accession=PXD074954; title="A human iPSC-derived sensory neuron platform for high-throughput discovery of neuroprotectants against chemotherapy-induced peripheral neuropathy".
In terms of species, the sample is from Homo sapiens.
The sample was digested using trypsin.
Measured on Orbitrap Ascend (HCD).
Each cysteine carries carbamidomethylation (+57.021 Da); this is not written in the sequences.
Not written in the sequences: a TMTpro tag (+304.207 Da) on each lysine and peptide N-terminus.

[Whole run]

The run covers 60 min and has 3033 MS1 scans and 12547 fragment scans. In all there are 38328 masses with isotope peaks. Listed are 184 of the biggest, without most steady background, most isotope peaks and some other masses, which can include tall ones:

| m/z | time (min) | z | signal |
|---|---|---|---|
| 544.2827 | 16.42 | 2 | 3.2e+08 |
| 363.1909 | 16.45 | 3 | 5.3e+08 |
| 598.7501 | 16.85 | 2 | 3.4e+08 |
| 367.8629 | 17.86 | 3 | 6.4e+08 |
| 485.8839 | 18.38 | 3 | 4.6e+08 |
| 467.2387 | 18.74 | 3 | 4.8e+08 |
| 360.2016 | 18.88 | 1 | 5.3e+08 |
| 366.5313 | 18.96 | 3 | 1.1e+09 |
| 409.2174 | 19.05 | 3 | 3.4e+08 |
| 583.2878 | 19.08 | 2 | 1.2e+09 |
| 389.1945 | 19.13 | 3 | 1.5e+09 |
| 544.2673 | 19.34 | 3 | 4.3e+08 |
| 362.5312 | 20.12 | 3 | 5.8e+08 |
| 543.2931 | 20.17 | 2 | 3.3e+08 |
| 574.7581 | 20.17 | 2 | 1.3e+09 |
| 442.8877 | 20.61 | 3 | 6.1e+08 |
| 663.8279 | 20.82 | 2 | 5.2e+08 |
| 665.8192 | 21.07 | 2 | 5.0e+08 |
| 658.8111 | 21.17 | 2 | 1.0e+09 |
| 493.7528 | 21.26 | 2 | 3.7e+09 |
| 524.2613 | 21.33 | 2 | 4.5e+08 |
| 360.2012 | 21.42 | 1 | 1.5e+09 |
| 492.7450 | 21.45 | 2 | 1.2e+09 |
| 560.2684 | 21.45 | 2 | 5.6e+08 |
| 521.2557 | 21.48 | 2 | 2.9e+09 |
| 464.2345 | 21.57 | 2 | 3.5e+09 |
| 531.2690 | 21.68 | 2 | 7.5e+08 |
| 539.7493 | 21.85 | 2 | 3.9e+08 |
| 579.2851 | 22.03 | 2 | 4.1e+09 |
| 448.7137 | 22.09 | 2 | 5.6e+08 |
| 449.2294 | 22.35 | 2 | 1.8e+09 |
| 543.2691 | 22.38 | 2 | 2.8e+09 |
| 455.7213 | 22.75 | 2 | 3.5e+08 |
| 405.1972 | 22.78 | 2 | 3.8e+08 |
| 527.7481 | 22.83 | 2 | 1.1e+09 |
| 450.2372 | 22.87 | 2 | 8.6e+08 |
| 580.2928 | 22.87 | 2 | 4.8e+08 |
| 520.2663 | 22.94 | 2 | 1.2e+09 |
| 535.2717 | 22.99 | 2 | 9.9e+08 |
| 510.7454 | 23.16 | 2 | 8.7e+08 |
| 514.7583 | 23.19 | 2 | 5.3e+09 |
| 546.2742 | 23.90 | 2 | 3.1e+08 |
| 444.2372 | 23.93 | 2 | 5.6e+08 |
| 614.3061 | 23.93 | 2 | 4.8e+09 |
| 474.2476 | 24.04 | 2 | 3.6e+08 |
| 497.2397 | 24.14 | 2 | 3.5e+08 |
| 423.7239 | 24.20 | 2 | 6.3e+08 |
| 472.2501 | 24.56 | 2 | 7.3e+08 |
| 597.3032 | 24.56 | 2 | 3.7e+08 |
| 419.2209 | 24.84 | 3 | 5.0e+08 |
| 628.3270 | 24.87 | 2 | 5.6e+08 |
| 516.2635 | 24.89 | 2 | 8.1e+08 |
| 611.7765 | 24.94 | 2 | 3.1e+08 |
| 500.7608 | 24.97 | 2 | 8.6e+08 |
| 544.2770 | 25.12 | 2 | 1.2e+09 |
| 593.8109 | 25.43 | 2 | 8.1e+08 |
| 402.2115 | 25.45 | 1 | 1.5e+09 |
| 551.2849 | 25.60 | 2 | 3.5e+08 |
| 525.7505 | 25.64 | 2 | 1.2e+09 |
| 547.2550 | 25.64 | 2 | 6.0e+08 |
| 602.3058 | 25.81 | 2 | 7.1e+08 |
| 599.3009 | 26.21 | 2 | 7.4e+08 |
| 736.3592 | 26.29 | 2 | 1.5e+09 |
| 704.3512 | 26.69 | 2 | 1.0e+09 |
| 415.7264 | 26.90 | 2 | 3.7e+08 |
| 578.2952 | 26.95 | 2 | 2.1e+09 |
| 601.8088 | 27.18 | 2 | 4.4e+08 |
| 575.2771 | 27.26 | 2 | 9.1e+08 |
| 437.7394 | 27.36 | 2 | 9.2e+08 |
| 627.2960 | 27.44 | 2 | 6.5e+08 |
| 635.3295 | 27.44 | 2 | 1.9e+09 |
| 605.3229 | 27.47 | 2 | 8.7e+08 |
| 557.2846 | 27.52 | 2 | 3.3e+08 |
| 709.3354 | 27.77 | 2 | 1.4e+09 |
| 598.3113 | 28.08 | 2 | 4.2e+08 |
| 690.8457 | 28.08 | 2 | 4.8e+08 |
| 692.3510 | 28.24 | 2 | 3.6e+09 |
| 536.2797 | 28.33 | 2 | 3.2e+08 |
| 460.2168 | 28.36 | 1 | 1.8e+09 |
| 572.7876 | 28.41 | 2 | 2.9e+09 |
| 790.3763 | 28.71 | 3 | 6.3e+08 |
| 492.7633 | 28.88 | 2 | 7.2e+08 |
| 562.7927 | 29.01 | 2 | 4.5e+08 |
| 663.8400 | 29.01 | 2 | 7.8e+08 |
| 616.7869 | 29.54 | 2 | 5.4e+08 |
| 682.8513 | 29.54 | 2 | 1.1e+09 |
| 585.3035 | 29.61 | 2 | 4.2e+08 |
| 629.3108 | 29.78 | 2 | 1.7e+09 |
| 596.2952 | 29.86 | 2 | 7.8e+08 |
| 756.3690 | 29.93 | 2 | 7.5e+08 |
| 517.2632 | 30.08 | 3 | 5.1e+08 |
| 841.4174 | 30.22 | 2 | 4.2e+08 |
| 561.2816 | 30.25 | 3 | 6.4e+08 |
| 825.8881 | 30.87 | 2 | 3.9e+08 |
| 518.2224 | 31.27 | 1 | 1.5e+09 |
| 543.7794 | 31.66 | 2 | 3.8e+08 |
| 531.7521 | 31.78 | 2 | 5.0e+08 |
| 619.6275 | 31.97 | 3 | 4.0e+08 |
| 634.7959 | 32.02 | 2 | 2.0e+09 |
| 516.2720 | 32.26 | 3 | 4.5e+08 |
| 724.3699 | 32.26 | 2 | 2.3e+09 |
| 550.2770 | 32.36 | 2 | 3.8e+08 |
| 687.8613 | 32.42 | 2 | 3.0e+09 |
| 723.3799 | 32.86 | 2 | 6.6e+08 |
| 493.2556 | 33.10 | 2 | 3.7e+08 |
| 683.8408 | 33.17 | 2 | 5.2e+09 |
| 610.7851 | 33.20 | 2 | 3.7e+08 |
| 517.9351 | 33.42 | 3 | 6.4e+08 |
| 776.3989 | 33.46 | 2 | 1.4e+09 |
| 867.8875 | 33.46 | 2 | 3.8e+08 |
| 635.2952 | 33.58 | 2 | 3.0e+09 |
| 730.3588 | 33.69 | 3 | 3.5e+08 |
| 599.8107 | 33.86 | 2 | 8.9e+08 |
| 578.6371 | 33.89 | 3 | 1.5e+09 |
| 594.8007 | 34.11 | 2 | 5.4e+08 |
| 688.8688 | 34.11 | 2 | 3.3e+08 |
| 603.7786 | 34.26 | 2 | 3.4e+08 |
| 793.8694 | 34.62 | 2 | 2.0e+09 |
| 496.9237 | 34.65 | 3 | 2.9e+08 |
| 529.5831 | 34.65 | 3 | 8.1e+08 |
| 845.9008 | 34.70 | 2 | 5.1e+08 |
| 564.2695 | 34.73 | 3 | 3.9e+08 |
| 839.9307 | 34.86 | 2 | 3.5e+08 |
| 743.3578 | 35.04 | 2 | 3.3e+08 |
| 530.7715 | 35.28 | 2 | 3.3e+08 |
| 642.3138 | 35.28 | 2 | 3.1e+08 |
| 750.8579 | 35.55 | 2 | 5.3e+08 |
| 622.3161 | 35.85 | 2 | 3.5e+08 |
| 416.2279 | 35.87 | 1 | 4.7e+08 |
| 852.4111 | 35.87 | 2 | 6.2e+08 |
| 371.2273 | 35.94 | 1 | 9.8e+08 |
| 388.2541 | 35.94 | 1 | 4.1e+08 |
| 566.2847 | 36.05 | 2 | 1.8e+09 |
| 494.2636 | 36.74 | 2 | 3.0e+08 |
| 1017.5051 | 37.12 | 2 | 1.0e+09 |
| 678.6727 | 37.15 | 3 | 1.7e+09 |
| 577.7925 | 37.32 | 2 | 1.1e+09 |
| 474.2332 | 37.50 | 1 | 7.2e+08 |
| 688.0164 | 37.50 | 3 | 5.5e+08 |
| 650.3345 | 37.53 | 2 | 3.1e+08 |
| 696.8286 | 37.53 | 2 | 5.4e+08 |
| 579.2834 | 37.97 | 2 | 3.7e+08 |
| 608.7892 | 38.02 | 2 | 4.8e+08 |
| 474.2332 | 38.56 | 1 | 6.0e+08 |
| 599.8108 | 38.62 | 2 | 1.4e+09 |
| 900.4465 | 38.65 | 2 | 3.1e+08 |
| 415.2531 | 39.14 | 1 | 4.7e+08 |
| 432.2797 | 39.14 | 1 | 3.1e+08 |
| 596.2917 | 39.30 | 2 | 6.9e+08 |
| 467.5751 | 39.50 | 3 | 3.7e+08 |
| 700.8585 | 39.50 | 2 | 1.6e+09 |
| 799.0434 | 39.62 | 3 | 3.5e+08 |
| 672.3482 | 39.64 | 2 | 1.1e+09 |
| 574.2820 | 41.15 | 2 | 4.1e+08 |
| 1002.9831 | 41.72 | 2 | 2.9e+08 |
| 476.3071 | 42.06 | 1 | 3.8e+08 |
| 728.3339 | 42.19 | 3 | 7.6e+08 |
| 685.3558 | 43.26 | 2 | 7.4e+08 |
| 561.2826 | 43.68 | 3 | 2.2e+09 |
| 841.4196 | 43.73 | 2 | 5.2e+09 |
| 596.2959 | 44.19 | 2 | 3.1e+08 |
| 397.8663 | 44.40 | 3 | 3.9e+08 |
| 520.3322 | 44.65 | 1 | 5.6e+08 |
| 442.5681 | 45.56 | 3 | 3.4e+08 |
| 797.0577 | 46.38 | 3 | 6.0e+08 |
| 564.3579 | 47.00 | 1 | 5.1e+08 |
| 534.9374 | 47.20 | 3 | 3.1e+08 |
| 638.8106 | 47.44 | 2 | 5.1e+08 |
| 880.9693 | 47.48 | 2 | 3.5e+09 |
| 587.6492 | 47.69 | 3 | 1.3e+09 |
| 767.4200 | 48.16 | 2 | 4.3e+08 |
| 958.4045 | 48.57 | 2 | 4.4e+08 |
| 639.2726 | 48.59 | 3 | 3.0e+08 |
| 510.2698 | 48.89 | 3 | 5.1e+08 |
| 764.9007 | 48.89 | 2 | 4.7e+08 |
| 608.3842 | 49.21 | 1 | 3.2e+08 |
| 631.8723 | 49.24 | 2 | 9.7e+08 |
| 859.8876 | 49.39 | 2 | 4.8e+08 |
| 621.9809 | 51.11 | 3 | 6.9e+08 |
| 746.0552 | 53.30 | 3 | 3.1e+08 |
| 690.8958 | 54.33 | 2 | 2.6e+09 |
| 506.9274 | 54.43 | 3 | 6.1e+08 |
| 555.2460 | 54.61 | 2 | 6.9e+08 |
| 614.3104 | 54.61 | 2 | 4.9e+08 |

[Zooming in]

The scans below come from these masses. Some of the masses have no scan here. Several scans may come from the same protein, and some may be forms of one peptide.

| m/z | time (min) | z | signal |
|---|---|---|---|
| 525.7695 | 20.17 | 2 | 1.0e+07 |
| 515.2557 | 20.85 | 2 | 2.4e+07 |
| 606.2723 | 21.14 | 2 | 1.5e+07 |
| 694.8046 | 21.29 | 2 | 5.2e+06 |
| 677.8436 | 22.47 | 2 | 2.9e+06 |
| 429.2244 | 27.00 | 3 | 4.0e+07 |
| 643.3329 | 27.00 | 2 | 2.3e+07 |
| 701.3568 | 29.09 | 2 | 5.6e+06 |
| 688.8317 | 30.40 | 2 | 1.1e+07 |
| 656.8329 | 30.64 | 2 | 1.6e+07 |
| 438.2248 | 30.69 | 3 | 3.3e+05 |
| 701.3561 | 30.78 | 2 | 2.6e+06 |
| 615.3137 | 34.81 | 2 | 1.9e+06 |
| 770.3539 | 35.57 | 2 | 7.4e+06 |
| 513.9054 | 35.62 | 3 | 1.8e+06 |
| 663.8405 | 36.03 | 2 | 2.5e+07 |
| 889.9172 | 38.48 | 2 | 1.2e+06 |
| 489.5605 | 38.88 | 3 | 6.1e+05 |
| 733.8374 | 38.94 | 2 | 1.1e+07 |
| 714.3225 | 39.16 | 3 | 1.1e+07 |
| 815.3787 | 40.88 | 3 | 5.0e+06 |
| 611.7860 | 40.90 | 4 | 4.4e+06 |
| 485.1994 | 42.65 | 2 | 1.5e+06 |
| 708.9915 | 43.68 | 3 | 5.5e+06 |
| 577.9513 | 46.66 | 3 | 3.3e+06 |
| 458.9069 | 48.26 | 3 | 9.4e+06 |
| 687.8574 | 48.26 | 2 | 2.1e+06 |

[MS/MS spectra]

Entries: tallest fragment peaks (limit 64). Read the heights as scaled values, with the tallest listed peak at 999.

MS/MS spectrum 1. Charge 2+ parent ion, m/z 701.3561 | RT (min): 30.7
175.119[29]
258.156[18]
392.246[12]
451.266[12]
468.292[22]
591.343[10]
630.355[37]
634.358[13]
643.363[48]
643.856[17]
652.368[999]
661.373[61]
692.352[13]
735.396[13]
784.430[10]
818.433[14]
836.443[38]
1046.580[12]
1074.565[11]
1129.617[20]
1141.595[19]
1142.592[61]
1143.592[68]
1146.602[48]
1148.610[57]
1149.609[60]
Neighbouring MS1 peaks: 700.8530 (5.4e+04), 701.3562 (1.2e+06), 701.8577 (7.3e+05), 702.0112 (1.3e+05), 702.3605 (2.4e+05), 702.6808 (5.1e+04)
Fragment ions: 175.119 y1 +R, 392.246 b1 +S, 591.343 b3 +QA, 735.396 b5 +GS, 836.443 b6 +T, 1046.580 b8 +PL, 258.156 y2-H3PO4, 468.292 y4-H3PO4, 784.430 y8-H3PO4, 630.355 b4-H2O, 818.433 b6-H2O, 1129.617 b9-H3PO4, 652.368 p-H3PO4^2, 692.352 p-H2O^2
Proposed sequence: SQAGSTPLT[+79.9663]R (almost certain)
From: Signal-induced proliferation-associated 1-like protein 1 (SIPA1L1, O43166)

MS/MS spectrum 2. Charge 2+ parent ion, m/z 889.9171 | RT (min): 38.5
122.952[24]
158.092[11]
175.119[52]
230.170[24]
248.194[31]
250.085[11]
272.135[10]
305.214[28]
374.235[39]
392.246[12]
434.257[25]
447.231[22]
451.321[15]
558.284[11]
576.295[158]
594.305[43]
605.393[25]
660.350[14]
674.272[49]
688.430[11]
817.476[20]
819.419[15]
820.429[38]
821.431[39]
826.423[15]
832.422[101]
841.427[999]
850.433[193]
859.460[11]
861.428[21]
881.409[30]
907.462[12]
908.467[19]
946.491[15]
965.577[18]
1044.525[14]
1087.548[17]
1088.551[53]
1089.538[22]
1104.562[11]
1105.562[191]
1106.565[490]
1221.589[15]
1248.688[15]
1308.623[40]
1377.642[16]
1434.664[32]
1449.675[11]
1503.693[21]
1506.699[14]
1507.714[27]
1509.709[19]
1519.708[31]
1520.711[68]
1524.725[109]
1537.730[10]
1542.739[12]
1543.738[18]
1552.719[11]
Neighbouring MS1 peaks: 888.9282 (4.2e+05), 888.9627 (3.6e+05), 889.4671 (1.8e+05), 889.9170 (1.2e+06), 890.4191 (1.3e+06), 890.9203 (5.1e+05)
Fragment ions: 175.119 y1 +R, 447.231 y4 +SAN, 820.429 y7 +PYI, 907.462 y8 +S, 1105.562 y10 +PT, 392.246 b1 +S, 674.272 b3 +S[+79.9663]D, 158.092 y1-NH3, 272.135 y2-NH3, 1087.548 y10-H2O, 576.295 b3-H3PO4, 861.428 b6-H3PO4, 881.409 p-NH3^2, 305.214 cleaved tag, 821.431 y7+i
Proposed sequence: SS[+79.9663]DPTSPYISANR (highly likely) / S[+79.9663]SDPTSPYISANR (less likely)
Too few site-determining ions to place the modification firmly.
From: Isoform 6 of Protein phosphatase 1 regulatory subunit 12B (PPP1R12B, O60237-6)

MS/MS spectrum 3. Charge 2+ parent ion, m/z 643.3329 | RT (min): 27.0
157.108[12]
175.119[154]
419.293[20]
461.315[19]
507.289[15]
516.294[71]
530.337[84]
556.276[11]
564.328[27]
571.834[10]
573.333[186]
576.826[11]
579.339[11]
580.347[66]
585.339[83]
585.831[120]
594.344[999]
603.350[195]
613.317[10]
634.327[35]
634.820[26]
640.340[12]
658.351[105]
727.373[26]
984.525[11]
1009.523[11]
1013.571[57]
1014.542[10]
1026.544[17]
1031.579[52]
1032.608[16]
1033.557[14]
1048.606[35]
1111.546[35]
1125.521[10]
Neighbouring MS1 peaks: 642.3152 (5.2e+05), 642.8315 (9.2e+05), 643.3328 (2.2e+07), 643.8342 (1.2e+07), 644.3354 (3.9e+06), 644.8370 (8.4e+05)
Fragment ions: 175.119 y1 +R, 658.351 y6, 461.315 b1 +R, 1111.546 b7, 556.276 b7^2, 157.108 y1-H2O, 640.340 y6-H2O, 727.373 y7-H3PO4, 530.337 b2-H3PO4, 1013.571 b7-H3PO4, 507.289 b7-H3PO4^2, 594.344 p-H3PO4^2, 634.327 p-H2O^2, 634.820 p-NH3^2
Proposed sequence: RS[+79.9663]PASIDR (highly likely)
From: Signal-induced proliferation-associated 1-like protein 1 (SIPA1L1, O43166)

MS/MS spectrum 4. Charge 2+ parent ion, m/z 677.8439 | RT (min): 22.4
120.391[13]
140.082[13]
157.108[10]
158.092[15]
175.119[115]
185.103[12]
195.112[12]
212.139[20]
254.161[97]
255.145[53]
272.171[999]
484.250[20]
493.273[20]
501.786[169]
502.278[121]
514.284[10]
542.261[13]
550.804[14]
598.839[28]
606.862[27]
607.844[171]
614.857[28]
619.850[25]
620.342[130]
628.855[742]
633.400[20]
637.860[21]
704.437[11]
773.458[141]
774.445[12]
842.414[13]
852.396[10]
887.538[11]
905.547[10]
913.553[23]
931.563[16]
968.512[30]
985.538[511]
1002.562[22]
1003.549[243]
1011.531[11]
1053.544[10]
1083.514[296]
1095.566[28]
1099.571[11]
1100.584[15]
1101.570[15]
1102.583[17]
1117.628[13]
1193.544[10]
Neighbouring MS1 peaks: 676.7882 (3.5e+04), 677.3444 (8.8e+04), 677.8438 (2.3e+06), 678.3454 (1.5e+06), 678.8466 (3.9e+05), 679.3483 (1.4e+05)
Fragment ions: 175.119 y1 +R, 272.171 y2 +P, 484.250 y4 +PD, 633.400 b3 +ATR, 704.437 b4 +A, 1083.514 b7 +S[+79.9663]PD, 542.261 b7^2, 157.108 y1-H2O, 158.092 y1-NH3, 254.161 y2-H2O, 255.145 y2-NH3, 773.458 b5-H3PO4, 985.538 b7-H3PO4, 493.273 b7-H3PO4^2, 628.855 p-H3PO4^2
Proposed sequence: ATRAS[+79.9663]PDPR (almost certain)
From: Trinucleotide repeat-containing gene 18 protein (TNRC18, O15417)

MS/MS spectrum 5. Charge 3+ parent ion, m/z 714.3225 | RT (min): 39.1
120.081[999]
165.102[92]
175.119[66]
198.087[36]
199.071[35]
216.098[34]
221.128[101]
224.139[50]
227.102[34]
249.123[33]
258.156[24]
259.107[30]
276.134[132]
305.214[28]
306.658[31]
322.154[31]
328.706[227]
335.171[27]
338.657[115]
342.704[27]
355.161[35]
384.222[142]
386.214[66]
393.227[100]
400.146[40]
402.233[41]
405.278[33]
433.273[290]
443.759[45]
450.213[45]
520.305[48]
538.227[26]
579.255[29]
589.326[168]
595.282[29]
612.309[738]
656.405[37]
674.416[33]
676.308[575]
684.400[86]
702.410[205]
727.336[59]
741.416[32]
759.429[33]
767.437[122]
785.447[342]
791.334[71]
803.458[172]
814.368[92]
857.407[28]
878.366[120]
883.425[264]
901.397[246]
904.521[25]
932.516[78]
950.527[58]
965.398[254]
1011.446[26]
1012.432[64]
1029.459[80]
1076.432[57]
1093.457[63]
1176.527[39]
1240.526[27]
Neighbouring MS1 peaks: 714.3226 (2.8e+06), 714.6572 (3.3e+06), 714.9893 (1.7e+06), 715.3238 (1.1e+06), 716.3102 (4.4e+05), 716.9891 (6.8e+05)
Fragment ions: 175.119 y1 +R, 322.154 y2 +M[+15.9949], 450.213 y3 +Q, 579.255 y4 +E, 676.308 y5 +P, 338.657 y5^2, 791.334 y6 +D, 878.366 y7 +S, 965.398 y8 +S, 1093.457 y9 +Q, 1240.526 y10 +F, 433.273 b1 +Q, 520.305 b2 +S, 258.156 y2-CH4SO, 386.214 y3-CH4SO, 612.309 y5-CH4SO, 306.658 y5-CH4SO^2, 727.336 y6-CH4SO, 814.368 y7-CH4SO, 901.397 y8-CH4SO, 1029.459 y9-CH4SO, 1076.432 y9-NH3, 538.227 y9-H2O^2, 1176.527 y10-CH4SO, 589.326 b3-H3PO4, 702.410 b4-H3PO4, 803.458 b5-H3PO4, 883.425 b5-H2O, 950.527 b6-H3PO4, 405.278 a1, 198.087 internal QS-H2O, 216.098 internal QS, 221.128 internal TF-CO, 227.102 internal PE, 249.123 internal TF, 276.134 internal FQ, 355.161 internal PEQ, 120.081 immonium F, 305.214 cleaved tag
Proposed sequence: QSS[+79.9663]LTFQSSDPEQM[+15.9949]R (highly likely)
From: Cordon-bleu protein-like 1 (COBLL1, Q53SF7)

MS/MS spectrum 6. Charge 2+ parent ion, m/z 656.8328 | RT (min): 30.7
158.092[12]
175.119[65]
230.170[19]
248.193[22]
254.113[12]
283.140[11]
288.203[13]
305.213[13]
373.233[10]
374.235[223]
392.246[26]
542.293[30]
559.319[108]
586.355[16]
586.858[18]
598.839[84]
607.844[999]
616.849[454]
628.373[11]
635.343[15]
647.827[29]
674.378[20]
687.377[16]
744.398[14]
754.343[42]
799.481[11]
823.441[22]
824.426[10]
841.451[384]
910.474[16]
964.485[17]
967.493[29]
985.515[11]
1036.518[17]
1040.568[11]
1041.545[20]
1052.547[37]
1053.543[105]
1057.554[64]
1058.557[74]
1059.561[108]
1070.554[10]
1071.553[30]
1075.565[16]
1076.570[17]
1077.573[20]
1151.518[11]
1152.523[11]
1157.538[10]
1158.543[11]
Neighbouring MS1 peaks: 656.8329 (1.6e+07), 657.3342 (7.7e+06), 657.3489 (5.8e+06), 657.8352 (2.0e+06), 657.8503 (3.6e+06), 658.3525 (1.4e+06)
Fragment ions: 175.119 y1 +R, 288.203 y2 +L, 559.319 y5 +PSS, 687.377 y6 +Q, 744.398 y7 +G, 841.451 y8 +P, 754.343 b4, 158.092 y1-NH3, 542.293 y5-NH3, 823.441 y8-H2O, 824.426 y8-NH3, 1040.568 b8-H3PO4, 607.844 p-H3PO4^2, 647.827 p-H2O^2, 283.140 internal PGQ, 305.213 cleaved tag
Proposed sequence: S[+79.9663]PGQPSSLR (almost certain)
From: KICSTOR complex protein SZT2 (SZT2, Q5T011)

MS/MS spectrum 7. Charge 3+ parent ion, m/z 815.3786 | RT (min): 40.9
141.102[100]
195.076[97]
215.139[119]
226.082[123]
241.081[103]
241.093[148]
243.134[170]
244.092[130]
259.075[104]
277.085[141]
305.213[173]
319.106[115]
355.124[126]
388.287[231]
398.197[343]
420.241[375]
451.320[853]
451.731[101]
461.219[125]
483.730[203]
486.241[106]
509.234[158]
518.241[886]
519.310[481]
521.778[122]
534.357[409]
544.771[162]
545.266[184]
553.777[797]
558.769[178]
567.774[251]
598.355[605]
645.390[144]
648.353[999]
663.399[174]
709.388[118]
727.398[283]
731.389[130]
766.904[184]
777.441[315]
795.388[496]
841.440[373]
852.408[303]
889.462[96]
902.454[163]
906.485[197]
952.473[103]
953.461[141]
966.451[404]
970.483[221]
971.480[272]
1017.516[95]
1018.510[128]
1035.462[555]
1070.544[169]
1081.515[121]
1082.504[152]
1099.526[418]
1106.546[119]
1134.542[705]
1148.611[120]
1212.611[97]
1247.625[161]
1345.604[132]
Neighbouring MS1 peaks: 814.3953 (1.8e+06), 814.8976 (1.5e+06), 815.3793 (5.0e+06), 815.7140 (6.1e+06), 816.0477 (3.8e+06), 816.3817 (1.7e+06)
Fragment ions: 451.320 y1 +K, 598.355 y2 +M[+15.9949], 727.398 y3 +E, 841.440 y4 +N, 970.483 y5 +E, 1099.526 y6 +E, 1212.611 y7 +I, 420.241 b1 +D, 519.310 b2 +V, 648.353 b3 +E, 795.388 b4 +M[+15.9949], 852.408 b5 +G, 966.451 b6 +N, 1345.604 b9 +S[+79.9663]VI, 534.357 y2-CH4SO, 663.399 y3-CH4SO, 709.388 y3-H2O, 777.441 y4-CH4SO, 906.485 y5-CH4SO, 952.473 y5-H2O, 953.461 y5-NH3, 1081.515 y6-H2O, 1082.504 y6-NH3, 1148.611 y7-CH4SO, 731.389 b4-CH4SO, 902.454 b6-CH4SO, 1134.542 b8-H3PO4, 1247.625 b9-H3PO4, 215.139 internal IE-CO, 226.082 internal EN-H2O, 243.134 internal IE, 244.092 internal EN, 259.075 internal EM[+15.9949]-H2O, 277.085 internal EM[+15.9949], 319.106 internal M[+15.9949]GN, 305.213 cleaved tag
Proposed sequence: DVEM[+15.9949]GNS[+79.9663]VIEENEM[+15.9949]K (almost certain)
From: Excitatory amino acid transporter 1 (SLC1A3, P43003)

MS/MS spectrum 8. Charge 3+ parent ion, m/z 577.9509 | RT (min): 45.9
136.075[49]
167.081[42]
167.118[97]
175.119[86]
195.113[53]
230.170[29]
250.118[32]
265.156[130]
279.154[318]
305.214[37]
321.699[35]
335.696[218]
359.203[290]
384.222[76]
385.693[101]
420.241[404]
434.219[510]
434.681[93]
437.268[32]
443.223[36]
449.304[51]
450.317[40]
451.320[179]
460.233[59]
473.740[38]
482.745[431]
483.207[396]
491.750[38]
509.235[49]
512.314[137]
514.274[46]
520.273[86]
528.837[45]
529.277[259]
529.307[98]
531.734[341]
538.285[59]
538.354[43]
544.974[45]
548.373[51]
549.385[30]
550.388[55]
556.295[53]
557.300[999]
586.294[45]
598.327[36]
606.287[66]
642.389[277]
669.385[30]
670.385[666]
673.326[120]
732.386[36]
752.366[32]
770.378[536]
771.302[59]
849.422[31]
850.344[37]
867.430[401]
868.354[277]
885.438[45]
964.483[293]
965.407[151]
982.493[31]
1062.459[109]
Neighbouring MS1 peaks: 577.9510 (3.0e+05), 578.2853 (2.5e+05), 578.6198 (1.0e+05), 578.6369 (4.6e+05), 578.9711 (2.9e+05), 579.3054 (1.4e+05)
Fragment ions: 175.119 y1 +R, 359.203 y3 +PS, 771.302 y7, 868.354 y8 +P, 434.681 y8^2, 965.407 y9 +P, 483.207 y9^2, 1062.459 y10 +P, 531.734 y10^2, 420.241 b1 +D, 557.300 b2 +H, 279.154 b2^2, 670.385 b3 +L, 335.696 b3^2, 384.222 b4^2 +P, 586.294 y6-H3PO4, 673.326 y7-H3PO4, 770.378 y8-H3PO4, 850.344 y8-H2O, 385.693 y8-H3PO4^2, 867.430 y9-H3PO4, 434.219 y9-H3PO4^2, 964.483 y10-H3PO4, 482.745 y10-H3PO4^2, 529.307 a2, 642.389 a3, 167.118 internal PP-CO, 195.113 internal PP, 305.214 cleaved tag
Proposed sequence: DHLPPPSSAS[+79.9663]PSR (highly likely) / DHLPPPSS[+79.9663]ASPSR (less likely)
Too few site-determining ions to place the modification firmly.
From: UV-stimulated scaffold protein A (UVSSA, Q2YD98)

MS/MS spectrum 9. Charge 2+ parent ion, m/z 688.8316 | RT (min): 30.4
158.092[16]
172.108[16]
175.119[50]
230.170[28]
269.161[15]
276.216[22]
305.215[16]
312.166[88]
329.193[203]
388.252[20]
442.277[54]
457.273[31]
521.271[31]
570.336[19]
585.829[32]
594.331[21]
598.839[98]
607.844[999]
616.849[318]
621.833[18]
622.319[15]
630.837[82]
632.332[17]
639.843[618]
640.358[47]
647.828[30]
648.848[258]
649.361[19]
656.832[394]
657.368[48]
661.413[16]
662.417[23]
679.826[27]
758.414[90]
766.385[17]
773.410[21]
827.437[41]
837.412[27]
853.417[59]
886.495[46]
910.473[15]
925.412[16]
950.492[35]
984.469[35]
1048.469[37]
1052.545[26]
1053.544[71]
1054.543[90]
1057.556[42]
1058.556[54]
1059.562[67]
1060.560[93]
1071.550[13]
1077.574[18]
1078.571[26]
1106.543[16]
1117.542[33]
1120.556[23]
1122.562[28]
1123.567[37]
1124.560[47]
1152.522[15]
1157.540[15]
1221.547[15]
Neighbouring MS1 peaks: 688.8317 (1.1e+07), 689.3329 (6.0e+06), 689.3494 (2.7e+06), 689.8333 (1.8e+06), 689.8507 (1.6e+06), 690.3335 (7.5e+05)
Fragment ions: 175.119 y1 +R, 329.193 y3 +PG, 442.277 y4 +I, 570.336 y5 +Q, 657.368 y6 +S, 758.414 y7 +T, 925.412 y8 +S[+79.9663], 1048.469 b6, 158.092 y1-NH3, 312.166 y3-NH3, 827.437 y8-H3PO4, 521.271 b2-H3PO4, 622.319 b3-H3PO4, 837.412 b5-H3PO4, 950.492 b6-H3PO4, 984.469 b6-CH4SO, 639.843 p-H3PO4^2, 656.832 p-CH4SO^2, 679.826 p-H2O^2, 305.215 cleaved tag
Proposed sequence: M[+15.9949]S[+79.9663]TSQIPGR (almost certain)
From: Casein kinase I isoform delta (CSNK1D, P48730)

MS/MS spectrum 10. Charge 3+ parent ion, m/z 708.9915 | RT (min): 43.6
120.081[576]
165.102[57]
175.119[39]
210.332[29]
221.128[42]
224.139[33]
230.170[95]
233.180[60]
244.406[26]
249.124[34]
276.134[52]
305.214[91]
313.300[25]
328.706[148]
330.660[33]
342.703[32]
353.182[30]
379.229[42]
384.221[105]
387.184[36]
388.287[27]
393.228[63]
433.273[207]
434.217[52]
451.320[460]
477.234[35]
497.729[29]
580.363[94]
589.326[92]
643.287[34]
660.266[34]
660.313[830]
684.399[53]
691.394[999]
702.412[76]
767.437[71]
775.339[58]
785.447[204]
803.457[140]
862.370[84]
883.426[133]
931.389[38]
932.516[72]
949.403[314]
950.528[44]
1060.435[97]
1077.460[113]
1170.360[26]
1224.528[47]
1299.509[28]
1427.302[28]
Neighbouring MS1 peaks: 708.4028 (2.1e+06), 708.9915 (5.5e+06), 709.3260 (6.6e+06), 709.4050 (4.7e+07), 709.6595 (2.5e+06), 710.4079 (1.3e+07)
Relative to scan 5, this peptide measures about 15.99 Da lighter. The peaks in common include scan 5's b1 and y1. Moved by the same mass, divided by the ion's charge: scan 5's y3 to 434.217, y5 to 660.313, y5^2 to 330.660, y6 to 775.339, y7 to 862.370.
Fragment ions: 175.119 y1 +R, 434.217 y3 +QM, 660.313 y5 +PE, 330.660 y5^2, 775.339 y6 +D, 862.370 y7 +S, 949.403 y8 +S, 1077.460 y9 +Q, 1224.528 y10 +F, 433.273 b1 +Q, 643.287 y5-NH3, 931.389 y8-H2O, 1060.435 y9-NH3, 589.326 b3-H3PO4, 702.412 b4-H3PO4, 803.457 b5-H3PO4, 883.426 b5-H2O, 950.528 b6-H3PO4, 221.128 internal TF-CO, 249.124 internal TF, 276.134 internal FQ, 120.081 immonium F, 305.214 cleaved tag
Proposed sequence: QSS[+79.9663]LTFQSSDPEQMR (about even) / QS[+79.9663]SLTFQSSDPEQMR (about even)
Too few site-determining ions to place the modification firmly.
From: Cordon-bleu protein-like 1 (COBLL1, Q53SF7)

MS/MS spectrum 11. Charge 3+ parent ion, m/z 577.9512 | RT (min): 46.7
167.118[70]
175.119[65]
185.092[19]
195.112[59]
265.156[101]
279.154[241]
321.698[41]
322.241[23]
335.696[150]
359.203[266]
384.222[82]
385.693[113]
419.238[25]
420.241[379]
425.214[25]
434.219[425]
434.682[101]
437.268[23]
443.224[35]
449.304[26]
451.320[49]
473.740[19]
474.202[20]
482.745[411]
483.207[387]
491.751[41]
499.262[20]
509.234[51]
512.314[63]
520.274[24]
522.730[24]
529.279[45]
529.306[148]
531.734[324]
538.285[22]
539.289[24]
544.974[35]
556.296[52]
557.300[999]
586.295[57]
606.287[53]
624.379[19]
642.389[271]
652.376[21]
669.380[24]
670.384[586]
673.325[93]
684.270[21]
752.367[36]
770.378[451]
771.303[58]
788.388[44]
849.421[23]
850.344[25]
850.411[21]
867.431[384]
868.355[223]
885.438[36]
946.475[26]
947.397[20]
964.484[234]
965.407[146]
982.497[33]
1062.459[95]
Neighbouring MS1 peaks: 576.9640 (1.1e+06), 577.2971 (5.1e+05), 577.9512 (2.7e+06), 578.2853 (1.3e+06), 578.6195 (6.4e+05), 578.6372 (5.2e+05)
The same precursor as scan 8. The peaks in common include that scan's y3, y7, y8, y8^2, y9, y9^2, y10 and y10^2.
Fragment ions: 175.119 y1 +R, 359.203 y3 +PS, 684.270 y6 +SAS[+79.9663], 771.303 y7 +S, 868.355 y8 +P, 434.682 y8^2, 965.407 y9 +P, 483.207 y9^2, 1062.459 y10 +P, 531.734 y10^2, 420.241 b1 +D, 557.300 b2 +H, 279.154 b2^2, 670.384 b3 +L, 335.696 b3^2, 384.222 b4^2 +P, 499.262 y5-H3PO4, 586.295 y6-H3PO4, 673.325 y7-H3PO4, 770.378 y8-H3PO4, 850.344 y8-H2O, 385.693 y8-H3PO4^2, 867.431 y9-H3PO4, 947.397 y9-H2O, 434.219 y9-H3PO4^2, 474.202 y9-H2O^2, 964.484 y10-H3PO4, 482.745 y10-H3PO4^2, 522.730 y10-H2O^2, 539.289 b2-H2O, 652.376 b3-H2O, 529.306 a2, 642.389 a3, 167.118 internal PP-CO, 185.092 internal PS, 195.112 internal PP
Proposed sequence: DHLPPPSSAS[+79.9663]PSR (highly likely)
From: UV-stimulated scaffold protein A (UVSSA, Q2YD98)

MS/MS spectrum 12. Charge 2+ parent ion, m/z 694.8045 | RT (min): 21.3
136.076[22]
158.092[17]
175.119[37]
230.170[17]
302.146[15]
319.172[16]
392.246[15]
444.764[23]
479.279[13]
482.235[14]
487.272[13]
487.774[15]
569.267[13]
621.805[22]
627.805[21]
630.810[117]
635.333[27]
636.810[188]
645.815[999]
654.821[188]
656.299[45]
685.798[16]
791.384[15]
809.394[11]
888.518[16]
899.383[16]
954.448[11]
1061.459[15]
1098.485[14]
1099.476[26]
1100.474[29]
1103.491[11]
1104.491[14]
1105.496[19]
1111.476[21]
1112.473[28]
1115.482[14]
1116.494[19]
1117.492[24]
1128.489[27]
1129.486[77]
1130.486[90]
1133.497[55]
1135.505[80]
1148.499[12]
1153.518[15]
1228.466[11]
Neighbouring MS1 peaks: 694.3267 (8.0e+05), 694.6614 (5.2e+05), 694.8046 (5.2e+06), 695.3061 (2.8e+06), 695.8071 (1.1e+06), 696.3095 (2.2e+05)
Fragment ions: 175.119 y1 +R, 319.172 y3 +GS, 482.235 y4 +Y, 569.267 y5 +S, 656.299 y6 +S, 392.246 b1 +S, 479.279 b2 +S, 158.092 y1-NH3, 302.146 y3-NH3, 899.383 y9-H3PO4, 635.333 b4-H3PO4, 809.394 b6-H3PO4, 645.815 p-H3PO4^2, 685.798 p-H2O^2, 136.076 immonium Y
Proposed sequence: SSSS[+79.9663]SSYGSR (about even) / SSS[+79.9663]SSSYGSR (about even)
Too few site-determining ions to place the modification firmly.
From: Serine/Arginine-related protein 53 (RSRC1, Q96IZ7)

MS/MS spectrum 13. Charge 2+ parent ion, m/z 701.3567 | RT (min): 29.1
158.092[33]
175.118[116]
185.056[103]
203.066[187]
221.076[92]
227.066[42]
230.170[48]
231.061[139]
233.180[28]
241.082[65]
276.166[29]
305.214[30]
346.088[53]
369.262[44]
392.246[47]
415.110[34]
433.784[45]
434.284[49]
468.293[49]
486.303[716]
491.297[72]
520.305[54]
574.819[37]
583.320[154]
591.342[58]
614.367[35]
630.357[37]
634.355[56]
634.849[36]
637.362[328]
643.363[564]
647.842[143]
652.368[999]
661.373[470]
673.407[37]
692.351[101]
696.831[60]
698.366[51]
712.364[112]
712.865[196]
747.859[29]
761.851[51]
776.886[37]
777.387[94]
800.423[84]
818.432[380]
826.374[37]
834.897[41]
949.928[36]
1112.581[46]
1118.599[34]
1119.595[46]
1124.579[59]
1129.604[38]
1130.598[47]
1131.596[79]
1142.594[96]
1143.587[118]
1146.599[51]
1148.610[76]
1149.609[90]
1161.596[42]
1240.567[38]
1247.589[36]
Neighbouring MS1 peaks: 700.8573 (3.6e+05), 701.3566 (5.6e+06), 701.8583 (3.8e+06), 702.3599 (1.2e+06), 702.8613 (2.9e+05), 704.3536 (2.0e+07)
The same precursor as scan 1, but 2 min earlier. A modification may sit on another residue here, which would move the fragments between the two sites. Recurring here: scan 1's b1, b3 and y1.
Fragment ions: 175.118 y1 +R, 276.166 y2 +T, 486.303 y4 +PL, 392.246 b1 +S, 520.305 b2 +Q, 591.342 b3 +A, 158.092 y1-NH3, 468.293 y4-H2O, 630.357 b4-H2O, 818.432 b6-H3PO4, 652.368 p-H3PO4^2, 692.351 p-H2O^2, 305.214 cleaved tag
Proposed sequence: SQAGST[+79.9663]PLTR (more likely than not) / SQAGS[+79.9663]TPLTR (less likely)
Too few site-determining ions to place the modification firmly.
From: Signal-induced proliferation-associated 1-like protein 1 (SIPA1L1, O43166)

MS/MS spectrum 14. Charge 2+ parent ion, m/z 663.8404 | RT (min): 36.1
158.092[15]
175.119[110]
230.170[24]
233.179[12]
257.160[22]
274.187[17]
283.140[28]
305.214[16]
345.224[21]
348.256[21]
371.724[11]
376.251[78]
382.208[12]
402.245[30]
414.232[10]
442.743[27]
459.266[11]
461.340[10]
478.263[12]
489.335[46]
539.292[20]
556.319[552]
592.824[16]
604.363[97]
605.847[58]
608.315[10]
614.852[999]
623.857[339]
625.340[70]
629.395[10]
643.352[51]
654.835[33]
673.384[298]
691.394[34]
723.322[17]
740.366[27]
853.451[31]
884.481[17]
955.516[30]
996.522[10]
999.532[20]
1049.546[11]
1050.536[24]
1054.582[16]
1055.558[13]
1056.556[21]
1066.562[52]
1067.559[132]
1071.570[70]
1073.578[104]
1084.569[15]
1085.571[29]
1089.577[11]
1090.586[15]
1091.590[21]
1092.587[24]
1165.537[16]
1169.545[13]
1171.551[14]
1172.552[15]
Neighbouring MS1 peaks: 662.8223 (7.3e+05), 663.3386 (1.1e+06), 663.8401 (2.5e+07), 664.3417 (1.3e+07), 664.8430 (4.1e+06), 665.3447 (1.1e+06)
Fragment ions: 175.119 y1 +R, 274.187 y2 +V, 345.224 y3 +A, 402.245 y4 +G, 459.266 y5 +G, 556.319 y6 +P, 723.322 y7 +S[+79.9663], 376.251 b1 +A, 489.335 b2 +I, 604.363 b3 +D, 158.092 y1-NH3, 257.160 y2-NH3, 539.292 y6-NH3, 625.340 y7-H3PO4, 740.366 y8-H3PO4, 853.451 y9-H3PO4, 673.384 b4-H3PO4, 884.481 b7-H3PO4, 955.516 b8-H3PO4, 1054.582 b9-H3PO4, 348.256 a1, 461.340 a2, 614.852 p-H3PO4^2, 654.835 p-H2O^2, 283.140 internal PGGA, 382.208 internal PGGAV, 305.214 cleaved tag
Proposed sequence: AIDS[+79.9663]PGGAVR (almost certain)
From: PH domain leucine-rich repeat-containing protein phosphatase 1 (PHLPP1, O60346)

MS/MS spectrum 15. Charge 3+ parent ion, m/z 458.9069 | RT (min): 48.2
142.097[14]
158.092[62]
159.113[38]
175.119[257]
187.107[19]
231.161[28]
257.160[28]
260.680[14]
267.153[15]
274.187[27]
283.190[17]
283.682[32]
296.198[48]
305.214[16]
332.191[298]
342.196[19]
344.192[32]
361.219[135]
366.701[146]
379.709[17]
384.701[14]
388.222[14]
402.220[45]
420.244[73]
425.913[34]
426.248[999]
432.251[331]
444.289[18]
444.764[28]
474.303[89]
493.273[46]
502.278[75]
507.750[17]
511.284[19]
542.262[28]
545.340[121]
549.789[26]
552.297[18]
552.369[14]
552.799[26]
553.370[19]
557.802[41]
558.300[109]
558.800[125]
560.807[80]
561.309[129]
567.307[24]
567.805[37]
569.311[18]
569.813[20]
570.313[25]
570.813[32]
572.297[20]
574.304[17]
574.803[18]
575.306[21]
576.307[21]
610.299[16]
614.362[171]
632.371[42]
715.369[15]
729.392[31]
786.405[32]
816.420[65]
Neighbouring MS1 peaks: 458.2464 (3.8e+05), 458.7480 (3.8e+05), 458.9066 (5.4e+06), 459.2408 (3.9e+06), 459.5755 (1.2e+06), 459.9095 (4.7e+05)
Fragment ions: 175.119 y1 +R, 274.187 y2 +V, 361.219 y3 +S, 474.303 y4 +I, 545.340 y5 +A, 231.161 b1^2 +R, 332.191 b3^2 +SD, 507.750 b6^2 +S[+79.9663]AI, 158.092 y1-NH3, 257.160 y2-NH3, 344.192 y3-NH3, 614.362 y6-H3PO4, 729.392 y7-H3PO4, 816.420 y8-H3PO4, 366.701 b4-H3PO4^2, 402.220 b5-H3PO4^2, 502.278 b7-H3PO4^2, 542.262 b7-H2O^2, 426.248 p-H3PO4^3, 159.113 internal SV-CO, 187.107 internal SV, 305.214 cleaved tag
Proposed sequence: RSDS[+79.9663]AISVR (highly likely)
From: E3 ubiquitin-protein ligase TRAF7 (TRAF7, Q6Q0C0)

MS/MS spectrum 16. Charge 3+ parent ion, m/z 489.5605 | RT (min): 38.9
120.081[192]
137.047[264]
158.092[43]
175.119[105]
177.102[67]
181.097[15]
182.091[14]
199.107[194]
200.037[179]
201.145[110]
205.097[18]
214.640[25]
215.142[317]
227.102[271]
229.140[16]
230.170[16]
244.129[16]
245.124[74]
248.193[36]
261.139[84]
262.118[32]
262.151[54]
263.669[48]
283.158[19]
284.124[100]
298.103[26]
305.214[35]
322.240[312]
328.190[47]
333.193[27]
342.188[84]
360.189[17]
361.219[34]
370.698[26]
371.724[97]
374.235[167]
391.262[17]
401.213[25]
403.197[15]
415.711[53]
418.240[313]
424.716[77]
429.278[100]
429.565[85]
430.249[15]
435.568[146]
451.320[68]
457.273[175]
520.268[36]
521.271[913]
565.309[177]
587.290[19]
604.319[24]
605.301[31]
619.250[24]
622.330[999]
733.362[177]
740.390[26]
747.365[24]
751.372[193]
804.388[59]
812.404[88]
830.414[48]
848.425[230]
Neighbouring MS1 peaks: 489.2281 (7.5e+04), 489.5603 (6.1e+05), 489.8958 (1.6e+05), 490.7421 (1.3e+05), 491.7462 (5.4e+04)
Fragment ions: 175.119 y1 +R, 262.151 y2 +S, 361.219 y3 +V, 418.240 y4 +G, 565.309 y5 +F, 283.158 y5^2, 622.330 y6 +G, 751.372 y7 +E, 848.425 y8 +P, 424.716 y8^2, 619.250 b2 +S[+79.9663]M[+15.9949], 158.092 y1-NH3, 245.124 y2-NH3, 401.213 y4-NH3, 604.319 y6-H2O, 605.301 y6-NH3, 733.362 y7-H2O, 830.414 y8-H2O, 415.711 y8-H2O^2, 521.271 b2-H3PO4, 747.365 b4-H3PO4, 804.388 b5-H3PO4, 177.102 internal GF-CO, 199.107 internal PE-CO, 205.097 internal GF, 227.102 internal PE, 244.129 internal GVS, 262.118 internal GFG, 284.124 internal PEG, 120.081 immonium F, 305.214 cleaved tag
Proposed sequence: S[+79.9663]M[+15.9949]PEGFGVSR (almost certain)
From: Signal-induced proliferation-associated 1-like protein 1 (SIPA1L1, O43166)

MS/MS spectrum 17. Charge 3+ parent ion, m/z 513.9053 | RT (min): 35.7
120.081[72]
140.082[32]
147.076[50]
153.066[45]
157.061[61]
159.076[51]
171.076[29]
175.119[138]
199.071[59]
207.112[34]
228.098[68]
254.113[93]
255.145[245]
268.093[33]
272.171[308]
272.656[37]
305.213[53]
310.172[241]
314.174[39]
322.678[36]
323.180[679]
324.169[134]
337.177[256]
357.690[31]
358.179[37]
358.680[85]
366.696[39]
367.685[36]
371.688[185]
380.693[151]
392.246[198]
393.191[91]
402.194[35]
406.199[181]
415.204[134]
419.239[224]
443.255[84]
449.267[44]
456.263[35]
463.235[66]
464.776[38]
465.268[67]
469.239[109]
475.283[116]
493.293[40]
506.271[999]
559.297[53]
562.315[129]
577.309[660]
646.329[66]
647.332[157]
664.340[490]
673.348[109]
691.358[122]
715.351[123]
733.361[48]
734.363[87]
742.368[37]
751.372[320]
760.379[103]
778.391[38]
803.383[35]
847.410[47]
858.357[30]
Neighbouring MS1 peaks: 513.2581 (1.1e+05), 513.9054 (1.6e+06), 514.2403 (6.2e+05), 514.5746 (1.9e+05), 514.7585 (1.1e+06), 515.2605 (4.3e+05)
Fragment ions: 175.119 y1 +R, 272.171 y2 +P, 419.239 y3 +F, 506.271 y4 +S, 577.309 y5 +A, 664.340 y6 +S, 751.372 y7 +S, 392.246 b1 +S, 493.293 b2 +T, 255.145 y2-NH3, 559.297 y5-H2O, 646.329 y6-H2O, 733.361 y7-H2O, 475.283 b2-H2O, 562.315 b3-H3PO4, 691.358 b4-H3PO4, 778.391 b5-H3PO4, 858.357 b5-H2O, 159.076 internal SA, 120.081 immonium F, 305.213 cleaved tag
Proposed sequence: STS[+79.9663]ESSASFPR (highly likely)
From: KICSTOR complex protein SZT2 (SZT2, Q5T011)

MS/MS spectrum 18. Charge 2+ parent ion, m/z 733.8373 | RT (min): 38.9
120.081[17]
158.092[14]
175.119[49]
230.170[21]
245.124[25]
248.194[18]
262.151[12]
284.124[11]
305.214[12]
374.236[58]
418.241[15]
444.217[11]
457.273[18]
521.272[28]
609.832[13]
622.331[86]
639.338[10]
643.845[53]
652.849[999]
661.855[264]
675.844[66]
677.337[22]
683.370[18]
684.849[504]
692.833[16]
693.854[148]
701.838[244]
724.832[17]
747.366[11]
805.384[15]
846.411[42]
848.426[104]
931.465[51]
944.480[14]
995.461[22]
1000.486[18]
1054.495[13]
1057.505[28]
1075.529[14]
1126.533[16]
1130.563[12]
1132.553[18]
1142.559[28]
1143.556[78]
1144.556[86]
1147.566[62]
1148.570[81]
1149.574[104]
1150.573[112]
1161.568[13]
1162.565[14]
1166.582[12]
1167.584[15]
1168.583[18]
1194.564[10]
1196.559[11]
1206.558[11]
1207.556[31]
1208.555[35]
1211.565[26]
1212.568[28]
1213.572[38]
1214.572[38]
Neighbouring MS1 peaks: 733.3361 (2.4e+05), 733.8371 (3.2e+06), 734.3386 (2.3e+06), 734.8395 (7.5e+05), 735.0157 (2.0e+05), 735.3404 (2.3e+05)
Same neutral mass as scan 16, at another charge and at about the same time. Recurring here: that scan's y1, y2, y4, y6 and y8.
Fragment ions: 175.119 y1 +R, 262.151 y2 +S, 418.241 y4 +GV, 622.331 y6 +GF, 848.426 y8 +PE, 995.461 y9 +M[+15.9949], 158.092 y1-NH3, 245.124 y2-NH3, 931.465 y9-CH4SO, 521.272 b2-H3PO4, 747.366 b4-H3PO4, 444.217 a1, 684.849 p-H3PO4^2, 701.838 p-CH4SO^2, 724.832 p-H2O^2, 284.124 internal PEG, 120.081 immonium F, 305.214 cleaved tag
Proposed sequence: S[+79.9663]M[+15.9949]PEGFGVSR (almost certain)
From: Signal-induced proliferation-associated 1-like protein 1 (SIPA1L1, O43166)

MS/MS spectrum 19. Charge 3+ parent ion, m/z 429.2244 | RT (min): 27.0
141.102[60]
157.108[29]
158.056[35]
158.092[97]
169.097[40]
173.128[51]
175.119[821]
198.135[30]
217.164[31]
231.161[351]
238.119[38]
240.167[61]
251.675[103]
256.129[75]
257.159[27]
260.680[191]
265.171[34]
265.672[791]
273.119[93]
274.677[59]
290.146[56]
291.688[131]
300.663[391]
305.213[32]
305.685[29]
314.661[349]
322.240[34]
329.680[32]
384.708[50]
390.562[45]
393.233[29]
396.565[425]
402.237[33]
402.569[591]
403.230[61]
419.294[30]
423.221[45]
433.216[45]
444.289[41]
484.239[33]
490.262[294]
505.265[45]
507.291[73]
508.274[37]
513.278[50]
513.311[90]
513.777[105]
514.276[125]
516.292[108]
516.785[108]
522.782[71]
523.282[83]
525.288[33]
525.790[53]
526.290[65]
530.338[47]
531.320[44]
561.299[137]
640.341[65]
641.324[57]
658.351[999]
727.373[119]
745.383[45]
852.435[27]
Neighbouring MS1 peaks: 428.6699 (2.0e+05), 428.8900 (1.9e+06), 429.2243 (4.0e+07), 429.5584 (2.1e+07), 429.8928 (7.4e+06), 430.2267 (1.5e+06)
Fragment ions: 175.119 y1 +R, 290.146 y2 +D, 403.230 y3 +I, 490.262 y4 +S, 561.299 y5 +A, 658.351 y6 +P, 329.680 y6^2, 231.161 b1^2 +R, 314.661 b2^2 +S[+79.9663], 157.108 y1-H2O, 158.092 y1-NH3, 273.119 y2-NH3, 640.341 y6-H2O, 641.324 y6-NH3, 727.373 y7-H3PO4, 530.338 b2-H3PO4, 265.672 b2-H3PO4^2, 393.233 b5-H3PO4^2, 433.216 b5-H2O^2, 507.291 b7-H3PO4^2, 396.565 p-H3PO4^3, 423.221 p-H2O^3, 141.102 internal PA-CO, 169.097 internal PA, 238.119 internal PAS-H2O, 256.129 internal PAS, 484.239 internal PASID, 305.213 cleaved tag
Proposed sequence: RS[+79.9663]PASIDR (almost certain)
From: Signal-induced proliferation-associated 1-like protein 1 (SIPA1L1, O43166)

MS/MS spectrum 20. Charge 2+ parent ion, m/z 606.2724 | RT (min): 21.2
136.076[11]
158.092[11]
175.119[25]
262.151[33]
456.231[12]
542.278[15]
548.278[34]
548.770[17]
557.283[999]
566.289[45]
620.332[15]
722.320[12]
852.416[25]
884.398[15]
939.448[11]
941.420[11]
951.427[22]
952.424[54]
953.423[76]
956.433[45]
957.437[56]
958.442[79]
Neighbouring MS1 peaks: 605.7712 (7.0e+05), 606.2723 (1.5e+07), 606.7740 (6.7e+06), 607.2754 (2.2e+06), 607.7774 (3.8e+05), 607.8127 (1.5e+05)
Fragment ions: 175.119 y1 +R, 262.151 y2 +S, 620.332 b5, 158.092 y1-NH3, 722.320 y8-H3PO4, 852.416 b7-H3PO4, 939.448 b8-H3PO4, 557.283 p-H3PO4^2, 136.076 immonium Y
Proposed sequence: SGGGGYS[+79.9663]SR (highly likely)
From: Serine/arginine-rich splicing factor 6 (SRSF6, Q13247)

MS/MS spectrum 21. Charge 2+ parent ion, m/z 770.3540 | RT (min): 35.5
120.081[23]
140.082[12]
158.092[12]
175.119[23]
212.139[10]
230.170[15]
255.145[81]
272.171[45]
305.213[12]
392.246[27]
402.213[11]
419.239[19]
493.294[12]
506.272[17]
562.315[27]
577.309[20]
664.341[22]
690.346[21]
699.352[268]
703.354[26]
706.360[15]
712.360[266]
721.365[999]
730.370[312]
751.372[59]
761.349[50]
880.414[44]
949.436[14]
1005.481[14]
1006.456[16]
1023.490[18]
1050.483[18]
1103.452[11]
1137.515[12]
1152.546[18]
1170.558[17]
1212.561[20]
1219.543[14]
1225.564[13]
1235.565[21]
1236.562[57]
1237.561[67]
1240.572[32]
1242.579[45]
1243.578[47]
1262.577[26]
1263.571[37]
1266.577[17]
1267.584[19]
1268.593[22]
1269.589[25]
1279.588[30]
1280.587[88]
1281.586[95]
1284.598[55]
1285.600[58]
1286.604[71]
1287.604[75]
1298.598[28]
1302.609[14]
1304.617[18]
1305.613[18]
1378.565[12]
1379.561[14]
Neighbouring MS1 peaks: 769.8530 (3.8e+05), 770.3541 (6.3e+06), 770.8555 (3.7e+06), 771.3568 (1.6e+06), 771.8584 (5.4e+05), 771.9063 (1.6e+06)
The same neutral mass as scan 17, at another charge and at about the same time. Shared peaks include scan 17's b2, y1, y2, y3, y4, y5, y6 and y7.
Fragment ions: 175.119 y1 +R, 272.171 y2 +P, 419.239 y3 +F, 506.272 y4 +S, 577.309 y5 +A, 664.341 y6 +S, 751.372 y7 +S, 880.414 y8 +E, 392.246 b1 +S, 493.294 b2 +T, 158.092 y1-NH3, 255.145 y2-NH3, 402.213 y3-NH3, 949.436 y9-H3PO4, 1050.483 y10-H3PO4, 562.315 b3-H3PO4, 1023.490 b8-H3PO4, 1103.452 b8-H2O, 1170.558 b9-H3PO4, 721.365 p-H3PO4^2, 761.349 p-H2O^2, 120.081 immonium F, 305.213 cleaved tag
Proposed sequence: STS[+79.9663]ESSASFPR (almost certain)
From: KICSTOR complex protein SZT2 (SZT2, Q5T011)

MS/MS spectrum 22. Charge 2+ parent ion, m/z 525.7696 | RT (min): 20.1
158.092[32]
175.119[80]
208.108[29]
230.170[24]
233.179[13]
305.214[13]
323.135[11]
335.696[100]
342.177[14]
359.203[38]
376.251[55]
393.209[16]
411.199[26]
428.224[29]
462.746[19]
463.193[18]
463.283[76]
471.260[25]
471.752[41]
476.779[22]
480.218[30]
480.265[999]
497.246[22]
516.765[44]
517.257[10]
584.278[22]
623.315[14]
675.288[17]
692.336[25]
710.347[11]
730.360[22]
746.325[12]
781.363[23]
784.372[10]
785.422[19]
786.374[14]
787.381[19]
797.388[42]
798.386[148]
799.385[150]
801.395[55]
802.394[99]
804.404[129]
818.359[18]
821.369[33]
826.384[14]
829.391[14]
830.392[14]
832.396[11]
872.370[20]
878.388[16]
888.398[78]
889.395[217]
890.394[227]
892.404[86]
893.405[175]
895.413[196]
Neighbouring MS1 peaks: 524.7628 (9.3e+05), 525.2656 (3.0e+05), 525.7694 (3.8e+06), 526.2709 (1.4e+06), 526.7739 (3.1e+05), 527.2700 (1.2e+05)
Fragment ions: 175.119 y1 +R, 359.203 y3 +PS, 428.224 y4 +S[-18.0106], 675.288 y6 +SC, 376.251 b1 +A, 463.283 b2 +S, 623.315 b3 +C, 692.336 b4 +S[-18.0106], 158.092 y1-NH3, 342.177 y3-NH3, 411.199 y4-NH3, 516.765 p-H2O^2, 517.257 p-NH3^2, 305.214 cleaved tag
Proposed sequence: ASCS[-18.0106]PSR (less likely)
From: Amyloid-beta A4 precursor protein-binding family A member 2 (APBA2, Q99767), if the peptide is right

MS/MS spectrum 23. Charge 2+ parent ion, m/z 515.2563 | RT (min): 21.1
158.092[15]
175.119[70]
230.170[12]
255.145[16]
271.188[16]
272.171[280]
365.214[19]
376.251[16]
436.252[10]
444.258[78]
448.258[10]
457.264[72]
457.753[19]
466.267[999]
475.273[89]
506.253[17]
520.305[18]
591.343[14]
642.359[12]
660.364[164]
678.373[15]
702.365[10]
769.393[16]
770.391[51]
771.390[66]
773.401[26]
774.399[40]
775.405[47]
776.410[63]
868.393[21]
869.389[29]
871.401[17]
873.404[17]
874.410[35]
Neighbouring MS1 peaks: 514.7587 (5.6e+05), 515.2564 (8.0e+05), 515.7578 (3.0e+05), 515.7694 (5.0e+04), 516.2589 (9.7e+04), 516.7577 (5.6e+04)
Fragment ions: 175.119 y1 +R, 272.171 y2 +P, 376.251 b1 +A, 158.092 y1-NH3, 255.145 y2-NH3, 660.364 b5-H3PO4, 466.267 p-H3PO4^2, 506.253 p-H2O^2
Proposed sequence: ASS[+79.9663]GAPR (less likely) / AS[+79.9663]SGAPR (less likely)
Too few site-determining ions to place the modification firmly.
From: Isoform 3 of All-trans retinoic acid-induced differentiation factor (ATRAID, Q6UW56-3), if the peptide is right

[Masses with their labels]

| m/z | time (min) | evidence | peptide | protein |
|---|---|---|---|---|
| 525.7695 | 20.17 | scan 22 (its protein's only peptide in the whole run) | ASCS[-18.0106]PSR (only a guess) | APBA2, if the peptide is right (rests on one peptide) |
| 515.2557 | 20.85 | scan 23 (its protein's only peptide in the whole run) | ASS[+79.9663]GAPR (only a guess) | ATRAID, if the peptide is right (rests on one peptide) |
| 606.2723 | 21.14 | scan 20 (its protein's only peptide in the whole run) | SGGGGYS[+79.9663]SR | SRSF6 (rests on one peptide) |
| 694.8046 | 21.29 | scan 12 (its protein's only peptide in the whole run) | SSSS[+79.9663]SSYGSR (site uncertain) | RSRC1 (rests on one peptide) |
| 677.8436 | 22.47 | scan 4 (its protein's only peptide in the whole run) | ATRAS[+79.9663]PDPR | TNRC18 (rests on one peptide) |
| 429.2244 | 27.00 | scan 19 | RS[+79.9663]PASIDR | SIPA1L1 |
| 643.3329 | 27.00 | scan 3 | RS[+79.9663]PASIDR | SIPA1L1 |
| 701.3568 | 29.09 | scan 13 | SQAGST[+79.9663]PLTR (site uncertain) | SIPA1L1 |
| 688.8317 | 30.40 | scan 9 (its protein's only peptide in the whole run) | M[+15.9949]S[+79.9663]TSQIPGR | CSNK1D (rests on one peptide) |
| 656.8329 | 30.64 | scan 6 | S[+79.9663]PGQPSSLR | SZT2 |
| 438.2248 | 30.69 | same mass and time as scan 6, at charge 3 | S[+79.9663]PGQPSSLR | SZT2 |
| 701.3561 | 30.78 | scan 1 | SQAGSTPLT[+79.9663]R | SIPA1L1 |
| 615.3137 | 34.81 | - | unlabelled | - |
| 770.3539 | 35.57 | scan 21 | STS[+79.9663]ESSASFPR | SZT2 |
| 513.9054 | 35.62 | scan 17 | STS[+79.9663]ESSASFPR | SZT2 |
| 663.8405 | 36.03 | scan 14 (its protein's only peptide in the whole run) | AIDS[+79.9663]PGGAVR | PHLPP1 (rests on one peptide) |
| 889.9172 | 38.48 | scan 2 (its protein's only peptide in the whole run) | SS[+79.9663]DPTSPYISANR (site uncertain) | PPP1R12B (rests on one peptide) |
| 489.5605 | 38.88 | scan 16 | S[+79.9663]M[+15.9949]PEGFGVSR | SIPA1L1 |
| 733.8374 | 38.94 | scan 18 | S[+79.9663]M[+15.9949]PEGFGVSR | SIPA1L1 |
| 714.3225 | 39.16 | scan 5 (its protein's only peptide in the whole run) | QSS[+79.9663]LTFQSSDPEQM[+15.9949]R | COBLL1 (rests on one peptide) |
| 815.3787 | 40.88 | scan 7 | DVEM[+15.9949]GNS[+79.9663]VIEENEM[+15.9949]K | SLC1A3 |
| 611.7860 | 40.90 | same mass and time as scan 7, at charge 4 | DVEM[+15.9949]GNS[+79.9663]VIEENEM[+15.9949]K | SLC1A3 |
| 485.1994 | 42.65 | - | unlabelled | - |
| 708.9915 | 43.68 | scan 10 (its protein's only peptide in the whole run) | QSS[+79.9663]LTFQSSDPEQMR (site uncertain) | COBLL1 (rests on one peptide) |
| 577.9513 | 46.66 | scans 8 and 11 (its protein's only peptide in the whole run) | DHLPPPSSAS[+79.9663]PSR | UVSSA (rests on one peptide) |
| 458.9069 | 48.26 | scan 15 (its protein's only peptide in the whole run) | RSDS[+79.9663]AISVR | TRAF7 (rests on one peptide) |
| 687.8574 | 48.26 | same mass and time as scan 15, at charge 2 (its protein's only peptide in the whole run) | RSDS[+79.9663]AISVR | TRAF7 (rests on one peptide) |

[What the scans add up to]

- Scans 1, 3, 13, 16, 18 and 19: 3 peptides of Signal-induced proliferation-associated 1-like protein 1 (SIPA1L1, O43166). These scans cover residues 1170-1187 and 1400-1409 of its 1804 residues.
- Scans 6, 17 and 21: 2 peptides of KICSTOR complex protein SZT2 (SZT2, Q5T011). These scans cover residues 1640-1659 of its 3432 residues.